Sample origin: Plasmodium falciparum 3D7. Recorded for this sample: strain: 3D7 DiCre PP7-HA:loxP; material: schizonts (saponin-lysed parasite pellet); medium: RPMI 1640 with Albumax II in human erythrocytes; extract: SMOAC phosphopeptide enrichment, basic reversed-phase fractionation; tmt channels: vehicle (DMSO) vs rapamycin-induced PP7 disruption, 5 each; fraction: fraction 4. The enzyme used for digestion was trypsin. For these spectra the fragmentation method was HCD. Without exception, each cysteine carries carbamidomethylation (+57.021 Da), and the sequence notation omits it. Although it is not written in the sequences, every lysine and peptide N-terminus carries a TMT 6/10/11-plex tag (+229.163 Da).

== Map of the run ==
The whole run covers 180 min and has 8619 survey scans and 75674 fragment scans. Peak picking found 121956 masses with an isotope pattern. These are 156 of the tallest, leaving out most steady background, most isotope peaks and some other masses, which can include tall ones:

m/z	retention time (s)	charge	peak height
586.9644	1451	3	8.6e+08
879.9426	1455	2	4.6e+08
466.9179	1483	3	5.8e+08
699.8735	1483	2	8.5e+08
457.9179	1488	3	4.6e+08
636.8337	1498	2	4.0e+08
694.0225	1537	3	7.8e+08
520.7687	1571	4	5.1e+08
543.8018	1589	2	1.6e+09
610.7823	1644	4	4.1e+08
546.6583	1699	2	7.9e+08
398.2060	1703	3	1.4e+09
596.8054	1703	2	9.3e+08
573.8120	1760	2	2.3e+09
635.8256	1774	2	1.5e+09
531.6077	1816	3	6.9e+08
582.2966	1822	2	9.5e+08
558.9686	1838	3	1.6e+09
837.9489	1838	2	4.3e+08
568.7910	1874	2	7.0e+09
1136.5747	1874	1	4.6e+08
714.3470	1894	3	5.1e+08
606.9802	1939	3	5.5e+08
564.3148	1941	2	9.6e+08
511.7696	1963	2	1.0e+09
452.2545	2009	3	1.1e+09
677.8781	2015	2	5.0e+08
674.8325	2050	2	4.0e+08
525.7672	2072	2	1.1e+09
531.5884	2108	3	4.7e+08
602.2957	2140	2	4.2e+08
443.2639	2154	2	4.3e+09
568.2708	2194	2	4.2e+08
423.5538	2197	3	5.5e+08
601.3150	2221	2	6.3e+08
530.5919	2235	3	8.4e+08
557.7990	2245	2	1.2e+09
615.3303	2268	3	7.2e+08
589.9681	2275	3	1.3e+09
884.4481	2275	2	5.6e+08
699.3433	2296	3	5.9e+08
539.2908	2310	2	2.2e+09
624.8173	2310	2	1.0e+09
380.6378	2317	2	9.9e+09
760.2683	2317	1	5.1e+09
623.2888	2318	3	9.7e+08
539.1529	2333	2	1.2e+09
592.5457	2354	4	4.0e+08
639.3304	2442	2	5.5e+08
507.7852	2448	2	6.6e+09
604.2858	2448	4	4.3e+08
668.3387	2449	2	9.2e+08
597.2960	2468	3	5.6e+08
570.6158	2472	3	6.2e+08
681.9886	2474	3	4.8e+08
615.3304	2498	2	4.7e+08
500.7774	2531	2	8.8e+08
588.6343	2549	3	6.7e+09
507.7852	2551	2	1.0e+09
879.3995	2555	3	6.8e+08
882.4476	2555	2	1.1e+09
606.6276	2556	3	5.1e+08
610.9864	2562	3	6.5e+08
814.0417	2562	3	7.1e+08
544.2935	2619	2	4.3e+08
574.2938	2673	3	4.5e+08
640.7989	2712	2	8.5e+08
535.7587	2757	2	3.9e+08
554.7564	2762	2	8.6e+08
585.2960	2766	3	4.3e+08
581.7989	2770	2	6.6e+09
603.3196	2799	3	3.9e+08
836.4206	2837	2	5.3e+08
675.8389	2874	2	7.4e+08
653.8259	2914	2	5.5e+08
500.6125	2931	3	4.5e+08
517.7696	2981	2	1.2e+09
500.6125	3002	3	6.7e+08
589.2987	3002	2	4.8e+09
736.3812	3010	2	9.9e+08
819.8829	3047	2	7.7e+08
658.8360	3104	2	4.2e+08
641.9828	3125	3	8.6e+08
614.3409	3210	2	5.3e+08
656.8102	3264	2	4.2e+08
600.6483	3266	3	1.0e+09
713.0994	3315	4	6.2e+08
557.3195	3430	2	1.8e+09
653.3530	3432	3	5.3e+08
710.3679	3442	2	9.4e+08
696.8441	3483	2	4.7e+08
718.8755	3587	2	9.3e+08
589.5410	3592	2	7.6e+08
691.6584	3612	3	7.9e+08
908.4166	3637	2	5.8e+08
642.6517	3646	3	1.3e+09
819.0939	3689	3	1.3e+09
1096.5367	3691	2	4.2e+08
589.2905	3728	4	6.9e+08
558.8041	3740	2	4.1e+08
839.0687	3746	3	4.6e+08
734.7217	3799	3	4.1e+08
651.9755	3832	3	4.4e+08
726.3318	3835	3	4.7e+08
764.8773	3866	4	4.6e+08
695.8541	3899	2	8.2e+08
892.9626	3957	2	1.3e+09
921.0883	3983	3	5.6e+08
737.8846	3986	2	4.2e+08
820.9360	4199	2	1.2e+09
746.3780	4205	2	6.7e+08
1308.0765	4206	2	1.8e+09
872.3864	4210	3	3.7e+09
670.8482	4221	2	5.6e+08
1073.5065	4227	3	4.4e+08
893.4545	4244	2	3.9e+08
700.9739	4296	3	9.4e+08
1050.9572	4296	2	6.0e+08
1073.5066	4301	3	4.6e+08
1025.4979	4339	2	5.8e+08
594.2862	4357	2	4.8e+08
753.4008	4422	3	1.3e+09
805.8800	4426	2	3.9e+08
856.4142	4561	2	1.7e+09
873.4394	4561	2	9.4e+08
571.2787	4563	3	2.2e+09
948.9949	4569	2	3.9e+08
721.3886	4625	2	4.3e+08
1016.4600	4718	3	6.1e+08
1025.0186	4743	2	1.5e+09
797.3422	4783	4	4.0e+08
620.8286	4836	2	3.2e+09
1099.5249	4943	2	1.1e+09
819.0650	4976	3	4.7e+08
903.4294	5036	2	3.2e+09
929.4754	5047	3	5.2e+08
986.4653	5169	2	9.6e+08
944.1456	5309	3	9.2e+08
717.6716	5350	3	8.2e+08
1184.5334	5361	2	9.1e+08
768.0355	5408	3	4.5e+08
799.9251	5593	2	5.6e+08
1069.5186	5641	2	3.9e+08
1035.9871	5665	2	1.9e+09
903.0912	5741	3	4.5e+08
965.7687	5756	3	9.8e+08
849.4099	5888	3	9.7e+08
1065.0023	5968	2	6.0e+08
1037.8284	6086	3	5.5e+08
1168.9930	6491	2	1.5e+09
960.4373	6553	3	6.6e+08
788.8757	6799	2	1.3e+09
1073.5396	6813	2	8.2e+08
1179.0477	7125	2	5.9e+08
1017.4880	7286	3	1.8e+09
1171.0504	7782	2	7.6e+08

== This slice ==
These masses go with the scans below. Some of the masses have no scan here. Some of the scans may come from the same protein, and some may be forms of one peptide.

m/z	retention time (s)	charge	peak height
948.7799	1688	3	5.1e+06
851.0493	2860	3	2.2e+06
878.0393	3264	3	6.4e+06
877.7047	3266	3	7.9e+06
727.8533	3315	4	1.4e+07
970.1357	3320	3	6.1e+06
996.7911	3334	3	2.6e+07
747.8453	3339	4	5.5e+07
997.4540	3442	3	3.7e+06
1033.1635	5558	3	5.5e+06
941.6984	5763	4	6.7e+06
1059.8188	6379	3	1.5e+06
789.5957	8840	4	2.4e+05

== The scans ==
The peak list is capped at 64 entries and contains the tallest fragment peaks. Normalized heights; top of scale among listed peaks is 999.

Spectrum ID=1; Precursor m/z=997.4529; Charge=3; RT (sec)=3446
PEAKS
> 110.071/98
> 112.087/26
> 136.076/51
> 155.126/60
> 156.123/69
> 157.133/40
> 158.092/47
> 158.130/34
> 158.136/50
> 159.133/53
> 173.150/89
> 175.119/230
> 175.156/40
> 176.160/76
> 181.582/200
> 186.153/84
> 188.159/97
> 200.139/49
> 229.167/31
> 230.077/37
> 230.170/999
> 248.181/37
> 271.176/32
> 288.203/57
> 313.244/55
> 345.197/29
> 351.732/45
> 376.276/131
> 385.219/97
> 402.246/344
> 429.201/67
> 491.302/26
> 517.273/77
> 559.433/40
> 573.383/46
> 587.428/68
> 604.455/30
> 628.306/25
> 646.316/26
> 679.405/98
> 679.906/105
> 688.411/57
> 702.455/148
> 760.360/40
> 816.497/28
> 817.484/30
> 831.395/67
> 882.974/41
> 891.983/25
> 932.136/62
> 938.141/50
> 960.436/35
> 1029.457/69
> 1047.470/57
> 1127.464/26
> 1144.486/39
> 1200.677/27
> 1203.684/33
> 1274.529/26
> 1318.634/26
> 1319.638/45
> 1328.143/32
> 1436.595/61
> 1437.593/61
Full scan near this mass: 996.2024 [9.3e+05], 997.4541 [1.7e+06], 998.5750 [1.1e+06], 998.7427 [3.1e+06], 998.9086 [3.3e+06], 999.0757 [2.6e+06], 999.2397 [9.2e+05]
Match: KDNKS[+79.9663]DY[+79.9663]EN[+0.9840]SEANEDNIR via the M+1 peak
Probability correct: 0.75
Other possibilities: KDN[+0.9840]KS[+79.9663]DY[+79.9663]ENSEANEDNIR via the M+1 peak, probability 0.10
Protein: DNA-directed RNA polymerases I, II, and III subunit RPABC2, putative (PF3D7_0303300, O77315)
Fragment annotation (first sequence): cleaved tag at 230.17; y3+ at 402.25; y1+ at 175.12; b2+ at 702.46; b6-H3PO4++ isotope at 679.91; b6-H3PO4++ at 679.41; y3-NH3+ at 385.22; y4+ at 517.27; y9-H2O+ at 1029.46; b1+ at 587.43; y7+ at 831.40; y9+ at 1047.47; y2+ at 288.20; Y immonium at 136.08; y1-NH3+ at 158.09; b2++ at 351.73; y6+ at 760.36; a1+ at 559.43; y10-H2O+ at 1144.49; y8+ at 960.44; y2-NH3+ at 271.18; b3+ at 816.50; y5+ at 646.32; R-NH3 immonium at 112.09; y5-H2O+ at 628.31

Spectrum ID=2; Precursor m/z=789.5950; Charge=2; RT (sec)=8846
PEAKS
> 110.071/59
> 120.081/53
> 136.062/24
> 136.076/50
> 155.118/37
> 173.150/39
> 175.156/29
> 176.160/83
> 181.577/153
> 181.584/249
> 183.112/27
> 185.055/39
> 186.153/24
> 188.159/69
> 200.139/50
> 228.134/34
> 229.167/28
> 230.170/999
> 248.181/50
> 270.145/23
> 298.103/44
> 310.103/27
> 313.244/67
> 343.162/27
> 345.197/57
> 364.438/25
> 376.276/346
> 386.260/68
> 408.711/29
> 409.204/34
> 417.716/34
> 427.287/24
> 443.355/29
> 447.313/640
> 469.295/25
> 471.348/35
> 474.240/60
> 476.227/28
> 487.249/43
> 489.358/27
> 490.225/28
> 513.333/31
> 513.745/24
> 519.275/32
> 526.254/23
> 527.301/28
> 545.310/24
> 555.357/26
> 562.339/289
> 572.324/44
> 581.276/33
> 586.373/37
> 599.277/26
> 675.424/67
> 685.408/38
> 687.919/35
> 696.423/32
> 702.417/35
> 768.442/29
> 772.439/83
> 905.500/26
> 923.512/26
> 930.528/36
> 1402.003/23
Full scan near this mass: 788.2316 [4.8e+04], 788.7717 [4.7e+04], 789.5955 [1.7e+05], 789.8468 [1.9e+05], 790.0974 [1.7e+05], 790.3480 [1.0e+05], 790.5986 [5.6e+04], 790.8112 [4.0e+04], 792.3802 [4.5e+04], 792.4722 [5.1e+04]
Match: none found

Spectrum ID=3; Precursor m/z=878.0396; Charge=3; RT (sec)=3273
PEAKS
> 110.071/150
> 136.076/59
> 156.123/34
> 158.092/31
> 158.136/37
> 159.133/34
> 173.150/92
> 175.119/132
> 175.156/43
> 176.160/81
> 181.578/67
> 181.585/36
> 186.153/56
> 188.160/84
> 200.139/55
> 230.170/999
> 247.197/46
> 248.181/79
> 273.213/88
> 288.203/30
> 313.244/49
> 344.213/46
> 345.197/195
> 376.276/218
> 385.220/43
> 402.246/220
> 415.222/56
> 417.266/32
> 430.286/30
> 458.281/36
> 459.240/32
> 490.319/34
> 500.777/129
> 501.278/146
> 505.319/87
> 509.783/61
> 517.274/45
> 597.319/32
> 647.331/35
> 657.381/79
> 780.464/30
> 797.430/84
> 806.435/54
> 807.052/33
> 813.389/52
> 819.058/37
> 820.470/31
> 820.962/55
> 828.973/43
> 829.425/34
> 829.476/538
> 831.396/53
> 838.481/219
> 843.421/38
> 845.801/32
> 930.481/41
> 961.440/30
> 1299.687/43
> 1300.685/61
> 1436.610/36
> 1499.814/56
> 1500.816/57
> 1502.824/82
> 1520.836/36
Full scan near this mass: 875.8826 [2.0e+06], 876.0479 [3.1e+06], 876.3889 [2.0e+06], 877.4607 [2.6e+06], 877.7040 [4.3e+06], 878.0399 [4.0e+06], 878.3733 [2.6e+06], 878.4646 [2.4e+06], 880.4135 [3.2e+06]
Match: DNKSDY[+79.9663]ENS[+79.9663]EANEDNIR via the M+1 peak
Probability correct: 0.40
Other possibilities: DNKS[+79.9663]DYENS[+79.9663]EANEDNIR via the M+1 peak, probability 0.40; DNKS[+79.9663]DY[+79.9663]ENSEANEDNIR via the M+1 peak, probability 0.20
These differ only in where the modification sits.
Protein: DNA-directed RNA polymerases I, II, and III subunit RPABC2, putative (PF3D7_0303300, O77315)
Fragment annotation (first sequence): cleaved tag at 230.17; y3+ at 402.25; b1+ at 345.20; b5-H2O++ isotope at 501.28; y1+ at 175.12; b5-H2O++ at 500.78; b5++ at 509.78; Y immonium at 136.08; y7+ at 831.40; y7-H2O+ at 813.39; y4+ at 517.27; y3-NH3+ at 385.22; b2+ at 459.24; y1-NH3+ at 158.09; y2+ at 288.20

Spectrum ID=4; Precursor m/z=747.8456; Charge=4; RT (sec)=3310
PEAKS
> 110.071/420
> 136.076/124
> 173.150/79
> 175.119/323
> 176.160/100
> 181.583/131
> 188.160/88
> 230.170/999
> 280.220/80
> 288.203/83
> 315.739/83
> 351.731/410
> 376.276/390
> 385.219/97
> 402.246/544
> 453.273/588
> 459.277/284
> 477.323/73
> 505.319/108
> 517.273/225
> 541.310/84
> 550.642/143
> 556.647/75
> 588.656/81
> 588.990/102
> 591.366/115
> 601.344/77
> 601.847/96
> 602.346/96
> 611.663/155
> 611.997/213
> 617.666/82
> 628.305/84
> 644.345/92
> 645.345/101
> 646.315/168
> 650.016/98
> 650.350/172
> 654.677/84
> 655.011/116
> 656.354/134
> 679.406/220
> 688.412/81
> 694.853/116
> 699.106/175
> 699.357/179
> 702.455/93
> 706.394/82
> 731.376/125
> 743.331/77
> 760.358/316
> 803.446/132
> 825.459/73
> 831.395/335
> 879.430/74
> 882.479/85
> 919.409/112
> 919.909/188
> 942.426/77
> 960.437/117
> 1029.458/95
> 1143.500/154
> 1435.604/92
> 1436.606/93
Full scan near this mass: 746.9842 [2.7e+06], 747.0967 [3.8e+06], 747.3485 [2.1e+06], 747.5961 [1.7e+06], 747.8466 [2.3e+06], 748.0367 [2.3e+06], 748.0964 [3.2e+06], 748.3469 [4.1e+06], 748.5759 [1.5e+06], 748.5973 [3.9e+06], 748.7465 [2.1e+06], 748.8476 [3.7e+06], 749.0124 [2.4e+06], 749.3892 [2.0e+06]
Match: KDNKS[+79.9663]DYENS[+79.9663]EANEDNIR
Probability correct: 0.99
Other possibilities: none close
Protein: DNA-directed RNA polymerases I, II, and III subunit RPABC2, putative (PF3D7_0303300, O77315)
Fragment annotation: cleaved tag at 230.17; y3+ at 402.25; b2++ at 351.73; y7+ at 831.40; y1+ at 175.12; y6+ at 760.36; y4+ at 517.27; b6-H3PO4++ at 679.41; y5+ at 646.32; y10-H3PO4+ at 1143.50; Y immonium at 136.08; y8+ at 960.44; y3-NH3+ at 385.22; y9-H3PO4+ at 1029.46; y12-H3PO4+ isotope at 1436.61; b2+ at 702.46; y12-H3PO4+ at 1435.60; b9-H3PO4++ at 882.48; y5-H2O+ at 628.31; y2+ at 288.20; y8-H2O+ at 942.43; b8-H3PO4++ at 825.46

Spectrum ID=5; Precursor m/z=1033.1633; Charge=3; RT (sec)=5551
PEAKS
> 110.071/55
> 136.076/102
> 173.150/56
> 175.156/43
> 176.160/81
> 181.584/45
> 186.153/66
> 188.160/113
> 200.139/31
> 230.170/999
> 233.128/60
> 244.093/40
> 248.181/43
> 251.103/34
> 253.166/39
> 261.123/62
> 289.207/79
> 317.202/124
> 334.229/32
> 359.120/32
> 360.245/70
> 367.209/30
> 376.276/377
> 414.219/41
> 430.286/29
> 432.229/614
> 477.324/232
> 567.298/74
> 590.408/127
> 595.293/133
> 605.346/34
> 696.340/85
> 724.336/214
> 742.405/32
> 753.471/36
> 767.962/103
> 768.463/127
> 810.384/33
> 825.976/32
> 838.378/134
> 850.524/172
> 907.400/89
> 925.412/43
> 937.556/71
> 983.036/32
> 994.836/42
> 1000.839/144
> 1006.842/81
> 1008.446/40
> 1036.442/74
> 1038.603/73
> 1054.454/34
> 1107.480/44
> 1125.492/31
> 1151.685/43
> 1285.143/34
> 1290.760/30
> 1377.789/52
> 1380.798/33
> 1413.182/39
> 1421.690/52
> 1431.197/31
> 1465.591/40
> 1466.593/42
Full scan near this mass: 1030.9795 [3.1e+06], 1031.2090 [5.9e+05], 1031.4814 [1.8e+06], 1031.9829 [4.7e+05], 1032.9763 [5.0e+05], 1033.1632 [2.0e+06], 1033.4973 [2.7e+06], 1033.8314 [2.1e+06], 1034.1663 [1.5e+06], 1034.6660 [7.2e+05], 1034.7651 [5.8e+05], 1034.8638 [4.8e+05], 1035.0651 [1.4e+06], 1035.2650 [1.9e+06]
Match: SDYENS[+79.9663]EANEDNIRITSPYLTK
Probability correct: 0.98
Other possibilities: none close
Protein: DNA-directed RNA polymerases I, II, and III subunit RPABC2, putative (PF3D7_0303300, O77315)
Fragment annotation: cleaved tag at 230.17; b2+ at 432.23; y1+ at 376.28; y2+ at 477.32; b4+ at 724.34; y5+ at 850.52; b5+ at 838.38; b3+ at 595.29; y3+ at 590.41; y11++ isotope at 768.46; b1+ at 317.20; y11++ at 767.96; Y immonium at 136.08; b6-H3PO4+ at 907.40; a4+ at 696.34; a1+ at 289.21; a3+ at 567.30; b7-H3PO4+ at 1036.44; y7+ at 1038.60; y6+ at 937.56; internal-PY at 261.12; internal-PY-CO at 233.13; b8-H3PO4+ at 1107.48; y8+ at 1151.69; b11-H3PO4+ isotope at 1466.59; b2-H2O+ at 414.22; internal-EN at 244.09; b11-H3PO4+ at 1465.59; y4+ at 753.47; a5+ at 810.38; internal-NED at 359.12; y9-NH3+ at 1290.76

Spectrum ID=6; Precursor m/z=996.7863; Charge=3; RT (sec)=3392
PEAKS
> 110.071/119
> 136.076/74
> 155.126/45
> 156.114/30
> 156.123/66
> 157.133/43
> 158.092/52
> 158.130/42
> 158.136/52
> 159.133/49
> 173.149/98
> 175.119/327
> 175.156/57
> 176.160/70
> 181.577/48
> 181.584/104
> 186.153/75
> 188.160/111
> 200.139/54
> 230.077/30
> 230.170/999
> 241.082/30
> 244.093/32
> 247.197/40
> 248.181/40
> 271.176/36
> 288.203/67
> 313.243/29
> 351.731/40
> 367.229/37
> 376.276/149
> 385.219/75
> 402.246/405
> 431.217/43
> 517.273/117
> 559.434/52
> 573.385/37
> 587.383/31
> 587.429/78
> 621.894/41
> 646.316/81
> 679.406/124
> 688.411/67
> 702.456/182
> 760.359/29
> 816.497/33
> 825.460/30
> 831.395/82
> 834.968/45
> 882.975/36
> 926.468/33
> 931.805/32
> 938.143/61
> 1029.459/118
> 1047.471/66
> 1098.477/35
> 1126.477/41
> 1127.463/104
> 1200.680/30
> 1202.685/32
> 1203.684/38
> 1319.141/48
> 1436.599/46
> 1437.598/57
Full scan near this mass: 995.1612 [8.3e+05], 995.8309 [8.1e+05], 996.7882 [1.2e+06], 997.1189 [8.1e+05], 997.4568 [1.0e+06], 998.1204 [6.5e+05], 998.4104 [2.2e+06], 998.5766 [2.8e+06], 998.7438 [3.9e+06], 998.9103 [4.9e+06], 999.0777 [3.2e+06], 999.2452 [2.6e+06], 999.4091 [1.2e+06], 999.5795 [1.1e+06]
Same neutral mass as scan 4, in a different charge state. Recurring here: scan 4's b2++, y1+, y2+, y3+, y4+, y5+, y6+ and y7+.
Match: KDNKS[+79.9663]DYENS[+79.9663]EANEDNIR
Probability correct: 0.75
Other possibilities: KDNKS[+79.9663]DY[+79.9663]ENSEANEDNIR, probability 0.25
These differ only in where the modification sits.
Protein: DNA-directed RNA polymerases I, II, and III subunit RPABC2, putative (PF3D7_0303300, O77315)
Fragment annotation (first sequence): cleaved tag at 230.17; y3+ at 402.25; y1+ at 175.12; b2+ at 702.46; b6-H3PO4++ at 679.41; y9-H3PO4+ at 1029.46; y4+ at 517.27; y7+ at 831.40; y5+ at 646.32; b1+ at 587.43; y3-NH3+ at 385.22; Y immonium at 136.08; y2+ at 288.20; a1+ at 559.43; y1-NH3+ at 158.09; b5-H3PO4++ at 621.89; b2++ at 351.73; y2-NH3+ at 271.18; b3+ at 816.50; b4++ at 587.38; b8-H3PO4++ at 825.46; y6+ at 760.36

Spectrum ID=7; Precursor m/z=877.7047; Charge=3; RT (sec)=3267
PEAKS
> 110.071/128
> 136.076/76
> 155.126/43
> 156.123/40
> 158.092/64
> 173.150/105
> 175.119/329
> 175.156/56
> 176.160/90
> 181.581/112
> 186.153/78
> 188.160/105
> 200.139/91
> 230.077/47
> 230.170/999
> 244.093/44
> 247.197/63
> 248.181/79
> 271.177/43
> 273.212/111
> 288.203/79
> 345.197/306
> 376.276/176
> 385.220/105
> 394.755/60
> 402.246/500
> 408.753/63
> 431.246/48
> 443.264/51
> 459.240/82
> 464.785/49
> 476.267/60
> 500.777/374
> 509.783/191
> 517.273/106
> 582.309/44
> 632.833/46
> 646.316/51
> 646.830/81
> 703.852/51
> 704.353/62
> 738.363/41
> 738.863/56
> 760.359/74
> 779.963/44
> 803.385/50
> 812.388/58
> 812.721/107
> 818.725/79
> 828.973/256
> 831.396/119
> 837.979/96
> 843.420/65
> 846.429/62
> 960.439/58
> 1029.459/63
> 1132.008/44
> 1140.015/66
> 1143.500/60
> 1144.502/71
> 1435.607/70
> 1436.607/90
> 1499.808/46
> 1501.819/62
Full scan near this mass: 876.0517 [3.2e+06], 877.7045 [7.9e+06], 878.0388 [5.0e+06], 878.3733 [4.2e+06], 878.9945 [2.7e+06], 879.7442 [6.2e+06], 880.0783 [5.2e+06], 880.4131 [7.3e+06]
Relative to scan 4, this peptide measures about 357.26 Da lighter. Recurring here: scan 4's y1+, y2+, y3+, y4+, y5+, y6+, y7+ and y8+. Moved by the same mass: that scan's b2+ to 345.20 (b1+ here).
Match: DNKS[+79.9663]DYENS[+79.9663]EANEDNIR
Probability correct: 0.99
Other possibilities: none close
Protein: DNA-directed RNA polymerases I, II, and III subunit RPABC2, putative (PF3D7_0303300, O77315)
Fragment annotation: cleaved tag at 230.17; y3+ at 402.25; b5-H3PO4++ at 500.78; y1+ at 175.12; b1+ at 345.20; y7+ at 831.40; y4+ at 517.27; y3-NH3+ at 385.22; y12-H3PO4+ isotope at 1436.61; b2+ at 459.24; b7-H3PO4++ at 646.83; y2+ at 288.20; Y immonium at 136.08; y6+ at 760.36; y10-H3PO4+ isotope at 1144.50; y12-H3PO4+ at 1435.61; y1-NH3+ at 158.09; b3++ at 408.75; y9-H3PO4+ at 1029.46; b8-H3PO4++ isotope at 704.35; y10-H3PO4+ at 1143.50; y8+ at 960.44; y5+ at 646.32; b4-H3PO4++ at 443.26; b8-H3PO4++ at 703.85; a2+ at 431.25; internal-DN at 230.08; b6-H3PO4++ at 582.31; internal-EN at 244.09; y2-NH3+ at 271.18

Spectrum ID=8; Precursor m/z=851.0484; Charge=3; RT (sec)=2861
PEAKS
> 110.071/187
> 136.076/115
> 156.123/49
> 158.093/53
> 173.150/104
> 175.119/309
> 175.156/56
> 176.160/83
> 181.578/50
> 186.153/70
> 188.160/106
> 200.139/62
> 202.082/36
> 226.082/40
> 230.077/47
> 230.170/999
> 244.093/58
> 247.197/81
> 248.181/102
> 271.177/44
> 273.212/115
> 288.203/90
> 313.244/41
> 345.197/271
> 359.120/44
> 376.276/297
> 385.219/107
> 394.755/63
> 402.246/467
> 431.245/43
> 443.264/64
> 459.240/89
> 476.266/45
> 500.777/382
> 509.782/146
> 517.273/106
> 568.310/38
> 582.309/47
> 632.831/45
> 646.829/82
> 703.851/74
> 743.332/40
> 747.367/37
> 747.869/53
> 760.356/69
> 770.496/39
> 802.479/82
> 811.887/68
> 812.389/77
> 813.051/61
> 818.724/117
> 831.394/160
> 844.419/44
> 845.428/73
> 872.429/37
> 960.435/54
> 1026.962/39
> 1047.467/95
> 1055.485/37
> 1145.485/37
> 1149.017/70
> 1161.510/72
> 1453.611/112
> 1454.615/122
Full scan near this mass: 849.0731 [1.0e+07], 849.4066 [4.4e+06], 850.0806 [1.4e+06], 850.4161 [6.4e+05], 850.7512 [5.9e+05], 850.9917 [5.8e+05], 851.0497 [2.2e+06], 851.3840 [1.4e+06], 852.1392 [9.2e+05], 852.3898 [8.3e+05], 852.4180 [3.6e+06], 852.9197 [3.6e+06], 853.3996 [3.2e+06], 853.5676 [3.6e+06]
Relative to scan 7, the neutral mass is about 79.97 Da lighter. Shared peaks include that scan's b2+, y1+, y2+, y3+, y4+, y6+, y7+ and y8+.
Match: DNKS[+79.9663]DYENSEANEDNIR
Probability correct: 0.99
Other possibilities: none close
Protein: DNA-directed RNA polymerases I, II, and III subunit RPABC2, putative (PF3D7_0303300, O77315)
Fragment annotation: cleaved tag at 230.17; y3+ at 402.25; b5-H3PO4++ at 500.78; y1+ at 175.12; b1+ at 345.20; y7+ at 831.39; y12+ isotope at 1454.62; Y immonium at 136.08; y12+ at 1453.61; y3-NH3+ at 385.22; y4+ at 517.27; y9+ at 1047.47; y2+ at 288.20; b2+ at 459.24; b7-H3PO4++ at 646.83; b10-H3PO4++ isotope at 812.39; b8-H3PO4++ at 703.85; y10+ at 1161.51; y6+ at 760.36; b10-H3PO4++ at 811.89; b4-H3PO4++ at 443.26; internal-EN at 244.09; y8+ at 960.44; y1-NH3+ at 158.09; b9-H3PO4++ isotope at 747.87; b6-H3PO4++ at 582.31; internal-DN at 230.08; internal-NED at 359.12; y2-NH3+ at 271.18; a2+ at 431.25; y6-NH3+ at 743.33; internal-EN-H2O at 226.08; b9-H3PO4++ at 747.37; internal-NS at 202.08

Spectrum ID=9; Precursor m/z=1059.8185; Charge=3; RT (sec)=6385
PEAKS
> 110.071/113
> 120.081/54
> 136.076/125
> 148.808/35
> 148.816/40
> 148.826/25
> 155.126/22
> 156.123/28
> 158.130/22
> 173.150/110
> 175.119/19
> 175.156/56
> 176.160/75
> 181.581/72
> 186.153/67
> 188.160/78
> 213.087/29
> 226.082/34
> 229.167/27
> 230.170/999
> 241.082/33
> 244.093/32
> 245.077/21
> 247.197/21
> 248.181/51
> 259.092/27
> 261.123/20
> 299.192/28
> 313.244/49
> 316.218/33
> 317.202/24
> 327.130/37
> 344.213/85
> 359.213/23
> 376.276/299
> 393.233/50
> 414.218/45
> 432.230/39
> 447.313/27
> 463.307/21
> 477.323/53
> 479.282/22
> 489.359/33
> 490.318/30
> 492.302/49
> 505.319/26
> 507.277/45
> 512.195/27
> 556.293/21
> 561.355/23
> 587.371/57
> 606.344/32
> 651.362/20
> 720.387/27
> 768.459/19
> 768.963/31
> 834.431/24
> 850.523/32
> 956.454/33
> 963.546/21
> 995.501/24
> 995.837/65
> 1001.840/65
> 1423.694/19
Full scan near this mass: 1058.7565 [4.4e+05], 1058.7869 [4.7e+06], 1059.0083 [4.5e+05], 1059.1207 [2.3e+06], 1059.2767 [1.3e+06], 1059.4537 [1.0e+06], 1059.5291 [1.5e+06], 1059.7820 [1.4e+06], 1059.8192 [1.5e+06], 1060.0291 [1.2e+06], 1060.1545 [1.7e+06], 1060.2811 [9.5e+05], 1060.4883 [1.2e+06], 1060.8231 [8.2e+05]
Match: SDY[+79.9663]ENSEANEDNIRITS[+79.9663]PYLTK
Probability correct: 0.20
Other possibilities: SDYENS[+79.9663]EANEDNIRITS[+79.9663]PYLTK, probability 0.15; SDYENSEANEDNIRIT[+79.9663]S[+79.9663]PYLTK, probability 0.05
These differ only in where the modification sits.
Protein: DNA-directed RNA polymerases I, II, and III subunit RPABC2, putative (PF3D7_0303300, O77315), if the peptide is right
Fragment annotation (first sequence): cleaved tag at 230.17; y1+ at 376.28; Y immonium at 136.08; y2+ at 477.32; b2-H2O+ at 414.22; b2+ at 432.23; y5+ at 850.52; b1+ at 317.20

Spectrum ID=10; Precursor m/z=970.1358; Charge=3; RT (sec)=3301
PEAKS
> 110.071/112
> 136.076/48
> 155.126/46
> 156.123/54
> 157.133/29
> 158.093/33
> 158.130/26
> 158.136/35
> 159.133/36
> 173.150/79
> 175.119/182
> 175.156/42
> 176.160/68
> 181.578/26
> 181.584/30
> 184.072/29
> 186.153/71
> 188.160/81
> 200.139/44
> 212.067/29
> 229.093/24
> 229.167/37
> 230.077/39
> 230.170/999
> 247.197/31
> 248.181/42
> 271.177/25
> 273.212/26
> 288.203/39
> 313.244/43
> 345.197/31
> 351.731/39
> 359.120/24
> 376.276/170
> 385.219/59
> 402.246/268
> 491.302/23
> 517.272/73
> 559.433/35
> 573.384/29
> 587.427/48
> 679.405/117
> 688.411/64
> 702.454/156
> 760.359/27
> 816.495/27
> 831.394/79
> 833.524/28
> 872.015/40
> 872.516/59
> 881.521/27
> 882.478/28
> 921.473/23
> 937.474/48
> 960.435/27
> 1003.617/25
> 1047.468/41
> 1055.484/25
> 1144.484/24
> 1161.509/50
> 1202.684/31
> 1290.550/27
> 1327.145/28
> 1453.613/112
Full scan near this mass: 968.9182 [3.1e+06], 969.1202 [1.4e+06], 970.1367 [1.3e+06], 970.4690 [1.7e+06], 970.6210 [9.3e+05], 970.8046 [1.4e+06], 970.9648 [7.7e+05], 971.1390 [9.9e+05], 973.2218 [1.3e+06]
Against scan 4, this peptide measures about 79.97 Da lighter. The peaks in common include scan 4's b2++, y1+, y2+, y3+, y4+, y6+, y7+ and y8+.
Match: KDNKS[+79.9663]DYENSEANEDNIR
Probability correct: 0.99
Other possibilities: none close
Protein: DNA-directed RNA polymerases I, II, and III subunit RPABC2, putative (PF3D7_0303300, O77315)
Fragment annotation: cleaved tag at 230.17; y3+ at 402.25; y1+ at 175.12; b2+ at 702.45; b6-H3PO4++ at 679.41; y12+ at 1453.61; y7+ at 831.39; y4+ at 517.27; y3-NH3+ at 385.22; y10+ at 1161.51; b1+ at 587.43; parent-H3PO4+++ at 937.47; Y immonium at 136.08; y9+ at 1047.47; b2++ at 351.73; y2+ at 288.20; a1+ at 559.43; y1-NH3+ at 158.09; b9-H3PO4++ at 882.48; y11+ at 1290.55; y8+ at 960.44; y6+ at 760.36; b3+ at 816.50; y2-NH3+ at 271.18; y10-NH3+ at 1144.48; internal-NED at 359.12

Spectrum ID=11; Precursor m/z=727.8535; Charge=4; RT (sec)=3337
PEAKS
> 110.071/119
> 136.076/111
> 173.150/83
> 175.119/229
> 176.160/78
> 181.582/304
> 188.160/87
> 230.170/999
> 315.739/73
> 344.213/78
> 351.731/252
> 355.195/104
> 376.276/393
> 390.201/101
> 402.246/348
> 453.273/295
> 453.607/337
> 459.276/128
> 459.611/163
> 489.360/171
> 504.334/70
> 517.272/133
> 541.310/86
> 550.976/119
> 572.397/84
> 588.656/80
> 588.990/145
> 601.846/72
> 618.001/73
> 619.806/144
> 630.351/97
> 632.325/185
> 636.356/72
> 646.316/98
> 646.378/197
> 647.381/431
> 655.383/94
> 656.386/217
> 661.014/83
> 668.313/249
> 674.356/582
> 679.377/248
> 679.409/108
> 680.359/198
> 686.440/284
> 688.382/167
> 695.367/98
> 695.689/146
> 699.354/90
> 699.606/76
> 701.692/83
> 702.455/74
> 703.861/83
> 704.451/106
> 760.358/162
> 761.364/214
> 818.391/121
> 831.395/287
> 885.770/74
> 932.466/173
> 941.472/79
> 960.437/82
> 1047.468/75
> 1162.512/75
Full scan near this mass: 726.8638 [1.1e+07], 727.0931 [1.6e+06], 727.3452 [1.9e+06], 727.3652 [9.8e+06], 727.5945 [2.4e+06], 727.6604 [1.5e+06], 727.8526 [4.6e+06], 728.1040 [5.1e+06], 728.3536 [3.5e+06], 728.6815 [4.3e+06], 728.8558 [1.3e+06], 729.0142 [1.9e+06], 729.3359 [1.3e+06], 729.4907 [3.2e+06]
Same neutral mass as scan 10, at another charge. Recurring here: scan 10's b2++, y1+, y3+, y4+, y6+, y7+, y8+ and y9+.
Match: KDNKS[+79.9663]DYENSEANEDNIR
Probability correct: 0.90
Other possibilities: KDNKSDY[+79.9663]ENSEANEDNIR, probability 0.10
These differ only in where the modification sits.
Protein: DNA-directed RNA polymerases I, II, and III subunit RPABC2, putative (PF3D7_0303300, O77315)
Fragment annotation (first sequence): cleaved tag at 230.17; y3+ at 402.25; y7+ at 831.40; b2++ at 351.73; y1+ at 175.12; y6+ at 760.36; y4+ at 517.27; Y immonium at 136.08; b6-H3PO4++ at 679.41; y5+ at 646.32; y8+ at 960.44; y9+ at 1047.47; b2+ at 702.46

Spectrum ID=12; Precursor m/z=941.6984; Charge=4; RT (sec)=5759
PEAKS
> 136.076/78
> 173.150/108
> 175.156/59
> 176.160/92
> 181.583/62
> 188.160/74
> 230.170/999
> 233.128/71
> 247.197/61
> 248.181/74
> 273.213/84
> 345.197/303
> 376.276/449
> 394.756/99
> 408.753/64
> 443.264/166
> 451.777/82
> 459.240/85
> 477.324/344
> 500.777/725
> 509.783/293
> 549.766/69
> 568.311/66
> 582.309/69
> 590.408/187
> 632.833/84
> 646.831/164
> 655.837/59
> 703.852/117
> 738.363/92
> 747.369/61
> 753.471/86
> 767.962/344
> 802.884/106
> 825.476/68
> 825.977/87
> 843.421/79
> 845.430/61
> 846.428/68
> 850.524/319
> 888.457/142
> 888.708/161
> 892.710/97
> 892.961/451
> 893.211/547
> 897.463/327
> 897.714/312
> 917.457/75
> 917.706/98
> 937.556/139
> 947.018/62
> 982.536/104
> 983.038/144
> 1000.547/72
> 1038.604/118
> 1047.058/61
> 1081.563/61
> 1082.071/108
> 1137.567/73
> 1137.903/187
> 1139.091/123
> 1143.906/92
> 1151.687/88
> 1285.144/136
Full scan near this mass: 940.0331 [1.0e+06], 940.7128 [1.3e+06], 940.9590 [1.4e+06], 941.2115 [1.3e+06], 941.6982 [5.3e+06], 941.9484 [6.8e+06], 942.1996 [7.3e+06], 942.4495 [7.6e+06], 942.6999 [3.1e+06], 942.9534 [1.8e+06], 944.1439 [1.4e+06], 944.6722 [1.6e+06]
Compared with scan 5, this peptide measures about 666.30 Da heavier. The peaks in common include that scan's y2+, y3+, y4+, y5+, y6+, y7+, y8+ and y11++.
Match: DNKS[+79.9663]DYENS[+79.9663]EANEDNIRITSPYLTK
Probability correct: 0.99
Other possibilities: none close
Protein: DNA-directed RNA polymerases I, II, and III subunit RPABC2, putative (PF3D7_0303300, O77315)
Fragment annotation: cleaved tag at 230.17; b5-H3PO4++ at 500.78; y1+ at 376.28; y2+ at 477.32; y11++ at 767.96; y5+ at 850.52; b1+ at 345.20; y3+ at 590.41; b4-H3PO4++ at 443.26; b7-H3PO4++ at 646.83; y15++ isotope at 983.04; y6+ at 937.56; y7+ at 1038.60; b8-H3PO4++ at 703.85; y17-H3PO4++ isotope at 1082.07; y15++ at 982.54; y8+ at 1151.69; y12++ isotope at 825.98; y4+ at 753.47; b2+ at 459.24; Y immonium at 136.08; b5-H3PO4+ at 1000.55; b5++ at 549.77; b6-H3PO4++ at 582.31; y12++ at 825.48; b3++ at 408.75; y14++ at 947.02; y17-H3PO4++ at 1081.56; y16++ at 1047.06

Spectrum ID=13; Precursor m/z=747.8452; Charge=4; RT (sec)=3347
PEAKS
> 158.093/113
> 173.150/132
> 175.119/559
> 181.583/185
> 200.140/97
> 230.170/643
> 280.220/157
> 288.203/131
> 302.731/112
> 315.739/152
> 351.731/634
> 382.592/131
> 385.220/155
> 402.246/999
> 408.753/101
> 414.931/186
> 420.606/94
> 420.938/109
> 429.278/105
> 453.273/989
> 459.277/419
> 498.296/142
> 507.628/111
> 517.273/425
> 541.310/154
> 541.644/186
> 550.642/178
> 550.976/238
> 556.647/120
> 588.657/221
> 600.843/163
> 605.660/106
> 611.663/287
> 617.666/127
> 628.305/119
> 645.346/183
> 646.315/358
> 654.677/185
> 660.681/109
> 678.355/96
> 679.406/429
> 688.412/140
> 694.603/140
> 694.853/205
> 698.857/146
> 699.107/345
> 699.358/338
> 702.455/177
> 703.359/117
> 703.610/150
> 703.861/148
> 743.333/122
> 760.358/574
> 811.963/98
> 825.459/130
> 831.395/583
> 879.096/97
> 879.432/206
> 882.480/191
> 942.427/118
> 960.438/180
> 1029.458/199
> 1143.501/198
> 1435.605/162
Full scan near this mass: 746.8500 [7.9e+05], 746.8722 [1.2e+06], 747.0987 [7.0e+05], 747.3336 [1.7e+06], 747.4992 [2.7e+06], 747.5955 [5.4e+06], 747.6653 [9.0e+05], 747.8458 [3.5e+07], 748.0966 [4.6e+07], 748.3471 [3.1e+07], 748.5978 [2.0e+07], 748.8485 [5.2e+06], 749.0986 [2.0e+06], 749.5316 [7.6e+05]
The same precursor as scan 4. Shared peaks include that scan's y1+, y2+, y3+, y4+, y5+, y6+, y7+ and y8+.
Match: KDNKS[+79.9663]DYENS[+79.9663]EANEDNIR
Probability correct: 0.99
Other possibilities: none close
Protein: DNA-directed RNA polymerases I, II, and III subunit RPABC2, putative (PF3D7_0303300, O77315)
Fragment annotation: y3+ at 402.25; cleaved tag at 230.17; b2++ at 351.73; y7+ at 831.40; y6+ at 760.36; y1+ at 175.12; b6-H3PO4++ at 679.41; y4+ at 517.27; y5+ at 646.32; y9-H3PO4+ at 1029.46; y10-H3PO4+ at 1143.50; b9-H3PO4++ at 882.48; y8+ at 960.44; b2+ at 702.46; y12-H3PO4+ at 1435.61; y3-NH3+ at 385.22; y2+ at 288.20; b8-H3PO4++ at 825.46; y5-H2O+ at 628.31; y8-H2O+ at 942.43; y1-NH3+ at 158.09; b3++ at 408.75

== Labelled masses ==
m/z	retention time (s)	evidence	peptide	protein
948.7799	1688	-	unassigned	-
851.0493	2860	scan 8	DNKS[+79.9663]DYENSEANEDNIR	DNA-directed RNA polymerases I, II, and III subunit RPABC2, putative (O77315)
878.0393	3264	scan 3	DNKSDY[+79.9663]ENS[+79.9663]EANEDNIR via the M+1 peak (site uncertain)	DNA-directed RNA polymerases I, II, and III subunit RPABC2, putative (O77315)
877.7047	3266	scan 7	DNKS[+79.9663]DYENS[+79.9663]EANEDNIR	DNA-directed RNA polymerases I, II, and III subunit RPABC2, putative (O77315)
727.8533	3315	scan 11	KDNKS[+79.9663]DYENSEANEDNIR (site uncertain)	DNA-directed RNA polymerases I, II, and III subunit RPABC2, putative (O77315)
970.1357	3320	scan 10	KDNKS[+79.9663]DYENSEANEDNIR	DNA-directed RNA polymerases I, II, and III subunit RPABC2, putative (O77315)
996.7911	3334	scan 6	KDNKS[+79.9663]DYENS[+79.9663]EANEDNIR (site uncertain)	DNA-directed RNA polymerases I, II, and III subunit RPABC2, putative (O77315)
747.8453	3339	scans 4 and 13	KDNKS[+79.9663]DYENS[+79.9663]EANEDNIR	DNA-directed RNA polymerases I, II, and III subunit RPABC2, putative (O77315)
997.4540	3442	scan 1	KDNKS[+79.9663]DY[+79.9663]EN[+0.9840]SEANEDNIR via the M+1 peak (uncertain)	DNA-directed RNA polymerases I, II, and III subunit RPABC2, putative (O77315)
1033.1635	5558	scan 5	SDYENS[+79.9663]EANEDNIRITSPYLTK	DNA-directed RNA polymerases I, II, and III subunit RPABC2, putative (O77315)
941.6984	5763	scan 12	DNKS[+79.9663]DYENS[+79.9663]EANEDNIRITSPYLTK	DNA-directed RNA polymerases I, II, and III subunit RPABC2, putative (O77315)
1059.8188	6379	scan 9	SDY[+79.9663]ENSEANEDNIRITS[+79.9663]PYLTK (only a guess)	DNA-directed RNA polymerases I, II, and III subunit RPABC2, putative (O77315), if the peptide is right
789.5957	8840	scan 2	unassigned	-

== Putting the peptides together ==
- Scans 1, 3, 4, 5, 6, 7, 8, 10, 11, 12 and 13: 4 peptides of DNA-directed RNA polymerases I, II, and III subunit RPABC2, putative (PF3D7_0303300, O77315). These scans cover residues 46-71 of its 153 residues. Scan 9 may belong here too.